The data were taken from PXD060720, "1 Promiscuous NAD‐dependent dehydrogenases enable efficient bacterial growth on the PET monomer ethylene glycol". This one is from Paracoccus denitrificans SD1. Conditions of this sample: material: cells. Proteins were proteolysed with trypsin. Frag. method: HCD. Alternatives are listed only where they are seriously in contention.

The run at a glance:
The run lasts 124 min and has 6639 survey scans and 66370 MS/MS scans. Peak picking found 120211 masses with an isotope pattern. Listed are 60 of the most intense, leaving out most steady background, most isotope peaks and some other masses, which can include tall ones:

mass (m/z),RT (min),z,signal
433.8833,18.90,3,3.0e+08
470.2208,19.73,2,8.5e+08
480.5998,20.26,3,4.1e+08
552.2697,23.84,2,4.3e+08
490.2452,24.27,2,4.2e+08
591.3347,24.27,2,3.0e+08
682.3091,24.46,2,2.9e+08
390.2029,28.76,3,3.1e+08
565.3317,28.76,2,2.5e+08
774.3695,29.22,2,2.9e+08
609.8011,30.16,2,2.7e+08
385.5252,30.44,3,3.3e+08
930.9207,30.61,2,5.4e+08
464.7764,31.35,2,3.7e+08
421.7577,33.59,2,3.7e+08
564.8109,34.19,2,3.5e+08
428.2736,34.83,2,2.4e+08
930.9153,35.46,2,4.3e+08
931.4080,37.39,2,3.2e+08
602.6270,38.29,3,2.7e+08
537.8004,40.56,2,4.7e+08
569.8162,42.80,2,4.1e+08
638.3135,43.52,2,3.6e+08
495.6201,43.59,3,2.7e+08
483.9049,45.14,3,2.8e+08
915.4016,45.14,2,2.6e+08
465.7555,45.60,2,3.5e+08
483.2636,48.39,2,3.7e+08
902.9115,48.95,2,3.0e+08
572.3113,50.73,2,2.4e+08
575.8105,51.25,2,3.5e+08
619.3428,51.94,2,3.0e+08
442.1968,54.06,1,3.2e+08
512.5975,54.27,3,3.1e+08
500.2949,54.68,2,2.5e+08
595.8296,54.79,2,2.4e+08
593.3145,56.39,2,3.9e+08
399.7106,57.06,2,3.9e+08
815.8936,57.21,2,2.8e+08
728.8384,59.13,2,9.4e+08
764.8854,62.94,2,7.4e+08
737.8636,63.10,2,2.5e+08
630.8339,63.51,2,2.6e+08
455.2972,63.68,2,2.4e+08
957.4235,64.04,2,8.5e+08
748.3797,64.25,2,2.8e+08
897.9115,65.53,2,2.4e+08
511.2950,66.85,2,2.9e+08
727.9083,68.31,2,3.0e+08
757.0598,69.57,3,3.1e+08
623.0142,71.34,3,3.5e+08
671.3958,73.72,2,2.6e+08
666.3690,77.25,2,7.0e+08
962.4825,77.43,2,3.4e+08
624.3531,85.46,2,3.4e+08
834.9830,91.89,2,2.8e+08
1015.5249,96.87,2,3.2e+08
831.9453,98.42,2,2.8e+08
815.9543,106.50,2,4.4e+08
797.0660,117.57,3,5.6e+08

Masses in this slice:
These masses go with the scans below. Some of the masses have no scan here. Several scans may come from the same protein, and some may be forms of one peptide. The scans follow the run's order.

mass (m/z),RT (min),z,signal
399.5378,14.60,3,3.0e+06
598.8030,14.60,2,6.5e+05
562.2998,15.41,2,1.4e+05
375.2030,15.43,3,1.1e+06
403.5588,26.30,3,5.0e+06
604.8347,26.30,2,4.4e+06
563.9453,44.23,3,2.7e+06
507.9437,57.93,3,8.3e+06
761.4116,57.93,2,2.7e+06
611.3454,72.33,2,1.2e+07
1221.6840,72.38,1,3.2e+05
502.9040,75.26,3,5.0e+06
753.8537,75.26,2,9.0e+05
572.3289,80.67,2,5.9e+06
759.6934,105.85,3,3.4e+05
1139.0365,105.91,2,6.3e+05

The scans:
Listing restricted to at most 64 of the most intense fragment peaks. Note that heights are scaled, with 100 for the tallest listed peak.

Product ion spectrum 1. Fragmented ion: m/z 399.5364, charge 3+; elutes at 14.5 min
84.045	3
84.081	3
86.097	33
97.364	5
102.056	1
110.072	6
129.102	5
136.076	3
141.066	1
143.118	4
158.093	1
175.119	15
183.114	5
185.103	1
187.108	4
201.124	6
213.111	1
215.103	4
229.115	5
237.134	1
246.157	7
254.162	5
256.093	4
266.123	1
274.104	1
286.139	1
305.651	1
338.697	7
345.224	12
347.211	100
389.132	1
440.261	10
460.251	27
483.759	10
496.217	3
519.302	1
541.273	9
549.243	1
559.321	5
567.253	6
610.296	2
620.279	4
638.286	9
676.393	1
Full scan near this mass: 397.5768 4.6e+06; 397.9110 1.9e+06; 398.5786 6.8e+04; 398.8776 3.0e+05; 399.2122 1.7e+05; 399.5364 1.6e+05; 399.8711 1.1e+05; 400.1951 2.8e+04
First choice: AGHTEAAVDVAR
Assignment confidence: probable
Ion assignments: 84.045 imm. E-H2O; 102.056 imm. E; 110.072 imm. H; 158.093 y1-NH3+; 175.119 y1+; 246.157 y2+; 266.123 b3+; 286.139 AVD internal; 345.224 y3+; 460.251 y4+; 496.217 b5+; 549.243 b6-H2O+; 559.321 y5+; 567.253 b6+; 610.296 a7+; 620.279 b7-H2O+; 638.286 b7+

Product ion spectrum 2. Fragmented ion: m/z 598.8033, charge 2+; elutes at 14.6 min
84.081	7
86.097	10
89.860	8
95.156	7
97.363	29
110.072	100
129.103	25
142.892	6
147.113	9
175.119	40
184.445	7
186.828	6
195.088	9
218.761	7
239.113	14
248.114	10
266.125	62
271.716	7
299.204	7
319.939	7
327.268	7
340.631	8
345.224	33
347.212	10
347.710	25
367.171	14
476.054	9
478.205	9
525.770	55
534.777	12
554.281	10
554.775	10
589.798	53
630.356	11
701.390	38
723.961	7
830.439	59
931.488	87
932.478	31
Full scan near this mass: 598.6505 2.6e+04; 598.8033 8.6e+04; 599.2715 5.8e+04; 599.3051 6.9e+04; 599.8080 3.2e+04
The same neutral mass as scan 1, at another charge and at about the same time. Shared peaks include scan 1's b3+, y1+ and y3+.
First choice: AGHTEAAVDVAR
Assignment confidence: secure
Ion assignments: 110.072 imm. H; 175.119 y1+; 195.088 GH internal; 239.113 HT internal; 248.114 b3-H2O+; 266.125 b3+; 345.224 y3+; 367.171 b4+; 478.205 b5-H2O+; 525.770 y10-H2O++; 534.777 y10++; 554.281 y11-H2O++; 554.775 y11-NH3++; 589.798 parent-H2O++; 630.356 y6+; 701.390 y7+; 830.439 y8+; 931.488 y9+

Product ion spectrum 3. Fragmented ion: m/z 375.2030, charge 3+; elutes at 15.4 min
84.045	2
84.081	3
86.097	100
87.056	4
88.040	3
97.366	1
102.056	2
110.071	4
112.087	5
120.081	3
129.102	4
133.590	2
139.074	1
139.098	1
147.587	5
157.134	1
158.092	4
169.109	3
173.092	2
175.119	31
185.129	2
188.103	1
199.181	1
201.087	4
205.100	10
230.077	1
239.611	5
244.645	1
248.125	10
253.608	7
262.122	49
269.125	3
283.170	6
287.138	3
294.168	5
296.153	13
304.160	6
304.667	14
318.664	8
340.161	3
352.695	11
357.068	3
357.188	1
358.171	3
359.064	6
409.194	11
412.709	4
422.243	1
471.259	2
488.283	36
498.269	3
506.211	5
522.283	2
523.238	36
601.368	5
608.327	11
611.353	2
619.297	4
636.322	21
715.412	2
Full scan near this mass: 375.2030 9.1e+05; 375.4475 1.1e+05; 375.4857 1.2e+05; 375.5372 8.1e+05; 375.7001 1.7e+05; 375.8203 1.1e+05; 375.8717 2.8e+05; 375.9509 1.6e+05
First choice: RHDNLIAER
Assignment confidence: secure
Ion assignments: 84.045 imm. E-H2O; 86.097 imm. L/I; 87.056 imm. N; 88.040 imm. D; 102.056 imm. E; 110.071 imm. H; 112.087 imm. R-NH3; 139.074 b2-NH3++; 147.587 b2++; 157.134 IA-CO internal; 158.092 y1-NH3+; 173.092 AE-CO internal; 175.119 y1+; 185.129 IA internal; 188.103 y3++; 201.087 AE internal; 205.100 b3++; 230.077 DN internal; 244.645 y4++; 253.608 b4-NH3++; 262.122 b4++; 287.138 y2-NH3+; 294.168 b2+; 304.160 y2+; 318.664 b5++; 357.188 y3-H2O+; 358.171 y3-NH3+; 409.194 b3+; 471.259 y4-NH3+; 488.283 y4+; 506.211 b4-NH3+; 523.238 b4+; 601.368 y5+; 608.327 a5+; 619.297 b5-NH3+; 636.322 b5+; 715.412 y6+

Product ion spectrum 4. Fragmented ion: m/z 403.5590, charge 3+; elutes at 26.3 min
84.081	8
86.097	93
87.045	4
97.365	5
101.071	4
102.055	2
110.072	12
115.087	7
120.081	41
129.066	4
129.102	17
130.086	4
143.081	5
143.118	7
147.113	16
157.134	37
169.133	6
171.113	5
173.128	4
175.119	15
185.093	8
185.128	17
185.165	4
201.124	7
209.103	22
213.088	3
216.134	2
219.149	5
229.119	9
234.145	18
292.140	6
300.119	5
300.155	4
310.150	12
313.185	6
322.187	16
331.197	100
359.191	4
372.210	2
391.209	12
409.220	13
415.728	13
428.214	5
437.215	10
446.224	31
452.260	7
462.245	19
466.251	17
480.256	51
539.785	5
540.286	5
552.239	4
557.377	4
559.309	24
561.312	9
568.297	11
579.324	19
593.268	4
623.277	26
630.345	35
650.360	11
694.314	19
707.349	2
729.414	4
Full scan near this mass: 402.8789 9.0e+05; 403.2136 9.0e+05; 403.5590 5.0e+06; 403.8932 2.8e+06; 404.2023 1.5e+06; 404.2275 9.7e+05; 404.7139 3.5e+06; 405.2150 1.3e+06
First choice: AHTVAVAIDPSK
Assignment confidence: secure
Ion assignments: 84.081 imm. K-NH3; 86.097 imm. L/I; 110.072 imm. H; 129.102 y1-H2O+; 130.086 y1-NH3+; 143.118 VA-CO internal; 147.113 y1+; 157.134 AI-CO internal; 171.113 VA internal; 173.128 TV-CO internal; 185.093 PS internal; 185.128 AI internal; 201.124 TV internal; 209.103 b2+; 213.088 DP internal; 216.134 y2-H2O+; 229.119 ID internal; 234.145 y2+; 292.140 b3-H2O+; 300.119 DPS internal; 300.155 AID internal; 310.150 b3+; 313.185 y3-H2O+; 331.197 y3+; 391.209 b4-H2O+; 409.220 b4+; 428.214 y4-H2O+; 446.224 y4+; 452.260 a5+; 462.245 b5-H2O+; 480.256 b5+; 559.309 y5+; 561.312 b6-H2O+; 579.324 b6+; 630.345 y6+; 650.360 b7+; 729.414 y7+

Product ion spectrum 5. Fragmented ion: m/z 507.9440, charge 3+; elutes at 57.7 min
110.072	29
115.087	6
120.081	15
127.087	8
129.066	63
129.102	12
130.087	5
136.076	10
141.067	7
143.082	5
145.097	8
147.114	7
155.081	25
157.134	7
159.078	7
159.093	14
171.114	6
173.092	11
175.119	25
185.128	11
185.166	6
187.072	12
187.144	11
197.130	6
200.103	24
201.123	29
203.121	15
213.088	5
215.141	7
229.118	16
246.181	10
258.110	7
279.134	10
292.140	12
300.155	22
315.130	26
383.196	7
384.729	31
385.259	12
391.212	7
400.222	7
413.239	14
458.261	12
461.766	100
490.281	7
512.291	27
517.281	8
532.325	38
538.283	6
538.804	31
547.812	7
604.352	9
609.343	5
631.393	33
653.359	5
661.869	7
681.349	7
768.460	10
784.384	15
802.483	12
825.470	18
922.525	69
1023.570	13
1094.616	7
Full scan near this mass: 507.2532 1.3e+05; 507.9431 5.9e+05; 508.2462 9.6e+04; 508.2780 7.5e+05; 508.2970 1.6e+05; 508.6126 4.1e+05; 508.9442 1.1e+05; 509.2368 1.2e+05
First choice: GAADIATPGHVFPLR
Assignment confidence: secure
Ion assignments: 110.072 imm. H; 115.087 AA-CO internal; 120.081 imm. F; 127.087 PG-CO internal; 129.066 b2+; 143.082 AA internal; 145.097 AT-CO internal; 155.081 PG internal; 157.134 IA-CO internal; 159.078 AD-CO internal; 173.092 AT internal; 175.119 y1+; 185.128 IA internal; 187.072 AD internal; 200.103 b3+; 201.123 DI-CO internal; 229.118 DI internal; 258.110 AAD internal; 292.140 PGH internal; 300.155 ADI internal; 315.130 b4+; 384.729 y6++; 385.259 y3+; 391.212 PGHV internal; 413.239 y7++; 461.766 y8++; 512.291 y9++; 532.325 y4+; 538.804 y10-H2O++; 547.812 y10++; 604.352 y11++; 631.393 y5+; 661.869 y12++; 825.470 y7+; 922.525 y8+; 1023.570 y9+; 1094.616 y10+

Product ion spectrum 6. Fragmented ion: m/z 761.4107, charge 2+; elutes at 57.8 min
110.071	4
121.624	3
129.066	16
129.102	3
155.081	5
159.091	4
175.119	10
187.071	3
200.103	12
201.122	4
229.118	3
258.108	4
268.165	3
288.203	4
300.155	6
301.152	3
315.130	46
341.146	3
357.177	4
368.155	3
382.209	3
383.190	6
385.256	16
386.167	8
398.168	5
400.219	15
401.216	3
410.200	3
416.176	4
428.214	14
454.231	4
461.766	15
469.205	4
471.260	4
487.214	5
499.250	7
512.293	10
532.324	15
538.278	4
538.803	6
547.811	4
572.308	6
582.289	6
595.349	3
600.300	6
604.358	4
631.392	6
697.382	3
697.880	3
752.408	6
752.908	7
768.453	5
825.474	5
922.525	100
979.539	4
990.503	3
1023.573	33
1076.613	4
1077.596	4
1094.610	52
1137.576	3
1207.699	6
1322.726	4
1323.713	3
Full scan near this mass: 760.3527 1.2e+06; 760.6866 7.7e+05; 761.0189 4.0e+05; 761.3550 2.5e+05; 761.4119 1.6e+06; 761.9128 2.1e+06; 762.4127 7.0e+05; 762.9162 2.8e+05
The same neutral mass as scan 5, at another charge and at about the same time. Recurring here: scan 5's y7+, y8+, y8++, y9+, y9++, y10+, y10++ and y11++.
First choice: GAADIATPGHVFPLR
Assignment confidence: secure
Ion assignments: 110.071 imm. H; 129.066 b2+; 155.081 PG internal; 175.119 y1+; 187.071 AD internal; 200.103 b3+; 201.122 DI-CO internal; 229.118 DI internal; 258.108 AAD internal; 288.203 y2+; 300.155 ADI internal; 315.130 b4+; 385.256 y3+; 400.219 a5+; 410.200 b5-H2O+; 428.214 b5+; 461.766 y8++; 471.260 a6+; 499.250 b6+; 512.293 y9++; 532.324 y4+; 538.278 PGHVF internal; 538.803 y10-H2O++; 547.811 y10++; 572.308 a7+; 582.289 b7-H2O+; 595.349 y11-H2O++; 600.300 b7+; 604.358 y11++; 631.392 y5+; 697.382 y13++; 697.880 y13++ isotope; 752.408 parent-H2O++; 752.908 parent-H2O++ isotope; 768.453 y6+; 825.474 y7+; 922.525 y8+; 990.503 b11+; 1023.573 y9+; 1094.610 y10+; 1137.576 b12+; 1207.699 y11+; 1322.726 y12+

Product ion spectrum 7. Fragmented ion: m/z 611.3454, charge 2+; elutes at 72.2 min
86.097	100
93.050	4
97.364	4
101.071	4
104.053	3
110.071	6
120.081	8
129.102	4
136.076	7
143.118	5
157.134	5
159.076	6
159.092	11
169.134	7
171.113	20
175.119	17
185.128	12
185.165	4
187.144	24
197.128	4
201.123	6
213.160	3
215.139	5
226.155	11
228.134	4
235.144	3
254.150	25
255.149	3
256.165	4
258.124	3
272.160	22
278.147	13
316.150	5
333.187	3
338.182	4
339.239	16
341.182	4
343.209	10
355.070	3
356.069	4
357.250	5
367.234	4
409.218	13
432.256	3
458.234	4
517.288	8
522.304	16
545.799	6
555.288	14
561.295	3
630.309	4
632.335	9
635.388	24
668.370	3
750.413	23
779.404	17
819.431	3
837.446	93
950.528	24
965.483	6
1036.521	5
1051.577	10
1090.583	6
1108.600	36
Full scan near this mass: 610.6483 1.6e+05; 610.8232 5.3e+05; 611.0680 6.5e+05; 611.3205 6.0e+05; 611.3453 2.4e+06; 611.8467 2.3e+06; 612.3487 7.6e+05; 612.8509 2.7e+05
First choice: IGTISDLIAYR
Assignment confidence: secure
Ion assignments: 86.097 imm. L/I; 136.076 imm. Y; 143.118 a2+; 157.134 IA-CO internal; 159.076 GT internal; 171.113 b2+; 175.119 y1+; 185.128 IA internal; 187.144 TI-CO internal; 197.128 TI-H2O internal; 201.123 IS internal; 215.139 TI internal; 254.150 b3-H2O+; 272.160 b3+; 316.150 ISD internal; 338.182 y2+; 367.234 b4-H2O+; 409.218 y3+; 517.288 y9-H2O++; 522.304 y4+; 545.799 y10-H2O++; 635.388 y5+; 750.413 y6+; 819.431 y7-H2O+; 837.446 y7+; 950.528 y8+; 1051.577 y9+; 1090.583 y10-H2O+; 1108.600 y10+
Probable second peptide in the scan: VIFHSDKEYPSQLLDLPDAPR, charge 4, m/z 610.82; its peaks: 213.160 b2+; 343.209 y3+; 458.234 y4+; 555.288 y5+; 668.370 y6+

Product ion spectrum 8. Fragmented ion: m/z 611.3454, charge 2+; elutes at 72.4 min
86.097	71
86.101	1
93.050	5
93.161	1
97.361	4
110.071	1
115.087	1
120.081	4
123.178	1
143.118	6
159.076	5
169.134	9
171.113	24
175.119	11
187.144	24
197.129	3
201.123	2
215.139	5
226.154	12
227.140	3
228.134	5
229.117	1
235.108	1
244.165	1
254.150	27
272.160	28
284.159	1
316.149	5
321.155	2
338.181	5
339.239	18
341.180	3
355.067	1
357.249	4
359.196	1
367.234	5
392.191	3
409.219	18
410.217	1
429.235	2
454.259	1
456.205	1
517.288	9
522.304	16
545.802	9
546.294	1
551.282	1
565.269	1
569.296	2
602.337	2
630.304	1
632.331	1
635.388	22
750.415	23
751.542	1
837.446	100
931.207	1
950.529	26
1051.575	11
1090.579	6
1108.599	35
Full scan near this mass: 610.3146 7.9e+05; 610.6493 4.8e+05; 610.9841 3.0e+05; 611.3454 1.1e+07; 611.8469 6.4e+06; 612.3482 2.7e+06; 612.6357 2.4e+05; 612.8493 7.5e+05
Same precursor as scan 7 and at about the same time. The peaks in common include that scan's y3+, y4+, y5+, y6+, y7+, y8+, y9+ and y10+.
First choice: IGTISDLIAYR
Assignment confidence: secure
Ion assignments: 86.097 imm. L/I; 143.118 a2+; 159.076 GT internal; 171.113 b2+; 175.119 y1+; 187.144 TI-CO internal; 197.129 TI-H2O internal; 201.123 IS internal; 215.139 TI internal; 229.117 DL internal; 235.108 AY internal; 244.165 a3+; 254.150 b3-H2O+; 272.160 b3+; 316.149 ISD internal; 321.155 y2-NH3+; 338.181 y2+; 367.234 b4-H2O+; 392.191 y3-NH3+; 409.219 y3+; 410.217 y7-H2O++; 429.235 ISDL internal; 517.288 y9-H2O++; 522.304 y4+; 545.802 y10-H2O++; 546.294 y10-NH3++; 569.296 b6-H2O+; 602.337 parent-H2O++; 635.388 y5+; 750.415 y6+; 837.446 y7+; 950.529 y8+; 1051.575 y9+; 1090.579 y10-H2O+; 1108.599 y10+

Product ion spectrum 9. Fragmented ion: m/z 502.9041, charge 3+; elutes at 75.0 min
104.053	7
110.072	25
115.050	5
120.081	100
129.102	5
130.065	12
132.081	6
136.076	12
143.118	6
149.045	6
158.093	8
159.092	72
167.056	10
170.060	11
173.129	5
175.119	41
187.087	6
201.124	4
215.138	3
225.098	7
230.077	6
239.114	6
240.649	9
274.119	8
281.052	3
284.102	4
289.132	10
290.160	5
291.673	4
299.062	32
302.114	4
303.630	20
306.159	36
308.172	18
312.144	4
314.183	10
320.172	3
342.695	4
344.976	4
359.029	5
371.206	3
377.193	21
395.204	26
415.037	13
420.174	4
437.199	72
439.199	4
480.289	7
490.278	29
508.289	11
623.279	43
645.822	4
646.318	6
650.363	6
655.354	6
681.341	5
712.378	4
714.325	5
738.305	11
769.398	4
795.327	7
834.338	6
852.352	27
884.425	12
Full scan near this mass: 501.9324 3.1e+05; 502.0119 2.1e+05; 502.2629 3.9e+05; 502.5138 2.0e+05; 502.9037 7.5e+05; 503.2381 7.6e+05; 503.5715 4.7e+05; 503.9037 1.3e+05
First choice: AVHSIFGGDWMMR
Assignment confidence: secure
Ion assignments: 104.053 imm. M; 110.072 imm. H; 115.050 GG internal; 120.081 imm. F; 143.118 a2+; 158.093 y1-NH3+; 159.092 imm. W; 173.129 SI-CO internal; 175.119 y1+; 201.124 SI internal; 225.098 HS internal; 230.077 GGD internal; 274.119 DW-CO internal; 289.132 y2-NH3+; 290.160 b3-H2O+; 302.114 DW internal; 303.630 y4-NH3++; 306.159 y2+; 308.172 b3+; 312.144 y4++; 377.193 b4-H2O+; 395.204 b4+; 420.174 y3-NH3+; 437.199 y3+; 480.289 a5+; 490.278 b5-H2O+; 508.289 b5+; 623.279 y4+; 655.354 b6+; 712.378 b7+; 738.305 y5+; 769.398 b8+; 795.327 y6+; 834.338 y7-H2O+; 852.352 y7+; 884.425 b9+

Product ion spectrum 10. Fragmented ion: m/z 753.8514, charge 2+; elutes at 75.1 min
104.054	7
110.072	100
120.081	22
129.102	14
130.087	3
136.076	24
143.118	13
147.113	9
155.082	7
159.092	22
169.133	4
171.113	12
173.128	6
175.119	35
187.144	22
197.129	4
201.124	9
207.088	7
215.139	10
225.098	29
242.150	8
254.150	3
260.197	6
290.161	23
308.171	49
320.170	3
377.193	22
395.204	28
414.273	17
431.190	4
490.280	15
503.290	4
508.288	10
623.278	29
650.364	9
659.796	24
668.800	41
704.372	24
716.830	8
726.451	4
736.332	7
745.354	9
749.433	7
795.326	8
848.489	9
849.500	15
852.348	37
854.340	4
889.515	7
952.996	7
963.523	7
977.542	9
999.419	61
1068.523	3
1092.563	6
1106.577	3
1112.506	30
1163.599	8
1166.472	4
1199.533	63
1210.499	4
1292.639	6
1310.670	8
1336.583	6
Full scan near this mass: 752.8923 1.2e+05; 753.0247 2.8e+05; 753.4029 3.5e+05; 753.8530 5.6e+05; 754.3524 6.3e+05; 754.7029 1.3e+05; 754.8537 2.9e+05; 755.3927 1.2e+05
The same neutral mass as scan 9, at another charge and at about the same time. Shared peaks include scan 9's b3+, b4+, b5+, y1+, y4+, y6+ and y7+.
First choice: AVHSIFGGDWMMR
Assignment confidence: secure
Ion assignments: 104.054 imm. M; 110.072 imm. H; 120.081 imm. F; 143.118 a2+; 159.092 imm. W; 171.113 b2+; 173.128 SI-CO internal; 175.119 y1+; 201.124 SI internal; 207.088 HS-H2O internal; 225.098 HS internal; 290.161 b3-H2O+; 308.171 b3+; 377.193 b4-H2O+; 395.204 b4+; 490.280 b5-H2O+; 508.288 b5+; 623.278 y4+; 659.796 y11-H2O++; 668.800 y11++; 795.326 y6+; 852.348 y7+; 999.419 y8+; 1112.506 y9+; 1199.533 y10+; 1336.583 y11+
Probable second peptide in the scan: TLEAEDVVFSLQR, charge 2, m/z 753.89; its peaks: 215.139 b2+; 503.290 y4+; 650.364 y5+; 749.433 y6+; 963.523 y8+; 1092.563 y9+; 1163.599 y10+; 1292.639 y11+

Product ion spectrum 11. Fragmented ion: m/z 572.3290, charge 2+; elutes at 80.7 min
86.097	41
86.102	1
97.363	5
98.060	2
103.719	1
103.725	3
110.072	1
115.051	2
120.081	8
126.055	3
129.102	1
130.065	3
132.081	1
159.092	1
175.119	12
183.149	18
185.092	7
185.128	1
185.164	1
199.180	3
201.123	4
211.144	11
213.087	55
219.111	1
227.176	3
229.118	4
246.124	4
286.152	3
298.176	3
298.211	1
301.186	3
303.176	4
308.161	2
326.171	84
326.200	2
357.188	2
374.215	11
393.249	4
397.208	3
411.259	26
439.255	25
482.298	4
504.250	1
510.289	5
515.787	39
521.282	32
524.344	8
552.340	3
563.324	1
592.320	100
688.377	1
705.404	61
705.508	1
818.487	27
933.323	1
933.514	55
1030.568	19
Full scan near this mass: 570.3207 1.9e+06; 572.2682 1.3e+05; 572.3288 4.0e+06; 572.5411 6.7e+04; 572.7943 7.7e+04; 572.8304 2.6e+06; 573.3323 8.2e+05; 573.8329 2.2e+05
First choice: LPDLIAFAQR
Assignment confidence: secure
Ion assignments: 86.097 imm. L/I; 120.081 imm. F; 175.119 y1+; 183.149 a2+; 185.092 PD-CO internal; 185.128 IA internal; 199.180 LI-CO internal; 201.123 DL-CO internal; 211.144 b2+; 213.087 PD internal; 219.111 AF internal; 227.176 LI internal; 229.118 DL internal; 286.152 y2-NH3+; 298.176 a3+; 298.211 LIA internal; 303.176 y2+; 308.161 b3-H2O+; 326.171 b3+; 357.188 y3-NH3+; 374.215 y3+; 411.259 a4+; 439.255 b4+; 510.289 PDLIA internal; 515.787 y9++; 521.282 y4+; 524.344 a5+; 552.340 b5+; 563.324 parent-H2O++; 592.320 y5+; 688.377 y6-NH3+; 705.404 y6+; 818.487 y7+; 933.514 y8+; 1030.568 y9+

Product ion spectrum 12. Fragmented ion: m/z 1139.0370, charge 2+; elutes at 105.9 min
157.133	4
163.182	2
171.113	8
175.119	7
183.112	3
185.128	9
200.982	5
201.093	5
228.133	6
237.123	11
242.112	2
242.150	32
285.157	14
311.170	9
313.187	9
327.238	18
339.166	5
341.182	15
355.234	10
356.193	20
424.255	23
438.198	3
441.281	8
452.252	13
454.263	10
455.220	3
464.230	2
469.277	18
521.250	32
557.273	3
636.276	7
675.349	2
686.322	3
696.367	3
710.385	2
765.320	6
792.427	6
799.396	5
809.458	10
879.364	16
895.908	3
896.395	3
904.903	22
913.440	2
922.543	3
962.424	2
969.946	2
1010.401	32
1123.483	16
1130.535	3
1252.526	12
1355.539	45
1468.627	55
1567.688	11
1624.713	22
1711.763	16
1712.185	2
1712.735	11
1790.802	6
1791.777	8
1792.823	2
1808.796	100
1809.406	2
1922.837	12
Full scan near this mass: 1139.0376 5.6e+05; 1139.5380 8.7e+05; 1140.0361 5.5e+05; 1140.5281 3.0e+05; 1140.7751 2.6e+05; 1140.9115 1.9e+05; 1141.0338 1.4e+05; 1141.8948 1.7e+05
First choice: LAGLNPSGVICEIMNEDGSMAR
Assignment confidence: probable
Ion assignments: 157.133 a2+; 171.113 GL internal; 175.119 y1+; 185.128 b2+; 228.133 LN internal; 242.112 PSG internal; 242.150 b3+; 285.157 GLN internal; 327.238 a4+; 341.182 PSGV internal; 355.234 b4+; 356.193 AGLN internal; 441.281 a5+; 452.252 b5-NH3+; 454.263 PSGVI internal; 464.230 y4+; 469.277 b5+; 521.250 y5+; 557.273 PSGVIC internal; 636.276 y6+; 710.385 b8+; 765.320 y7+; 792.427 b9-NH3+; 809.458 b9+; 879.364 y8+; 896.395 y17-NH3++; 904.903 y17++; 922.543 b10+; 1010.401 y9+; 1123.483 y10+; 1252.526 y11+; 1355.539 y12+; 1468.627 y13+; 1567.688 y14+; 1624.713 y15+; 1790.802 y17-H2O+; 1791.777 y17-NH3+; 1808.796 y17+; 1922.837 y18+

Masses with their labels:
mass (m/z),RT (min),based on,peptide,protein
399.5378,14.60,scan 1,AGHTEAAVDVAR,ribB
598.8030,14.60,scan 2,AGHTEAAVDVAR,ribB
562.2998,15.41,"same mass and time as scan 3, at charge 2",RHDNLIAER,ribB
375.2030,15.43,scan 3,RHDNLIAER,ribB
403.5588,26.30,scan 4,AHTVAVAIDPSK,ribB
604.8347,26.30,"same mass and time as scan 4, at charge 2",AHTVAVAIDPSK,ribB
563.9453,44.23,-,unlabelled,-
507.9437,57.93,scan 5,GAADIATPGHVFPLR,ribB
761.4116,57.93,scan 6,GAADIATPGHVFPLR,ribB
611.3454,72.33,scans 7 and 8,IGTISDLIAYR,ribB
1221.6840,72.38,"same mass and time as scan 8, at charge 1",IGTISDLIAYR,ribB
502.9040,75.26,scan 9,AVHSIFGGDWMMR,ribB
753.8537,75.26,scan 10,AVHSIFGGDWMMR,ribB
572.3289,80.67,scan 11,LPDLIAFAQR,ribB
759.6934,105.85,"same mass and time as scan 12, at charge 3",LAGLNPSGVICEIMNEDGSMAR,ribB
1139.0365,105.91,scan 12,LAGLNPSGVICEIMNEDGSMAR,ribB

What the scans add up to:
- Scans 1, 2, 3, 4, 5, 6, 7, 8, 9, 10, 11 and 12: 8 peptides of 3,4-dihydroxy-2-butanone 4-phosphate synthase (ribB, A1B2B1). These scans cover residues 119-145, 155-198, 203-213, 215-223 and 227-239 of its 372 residues.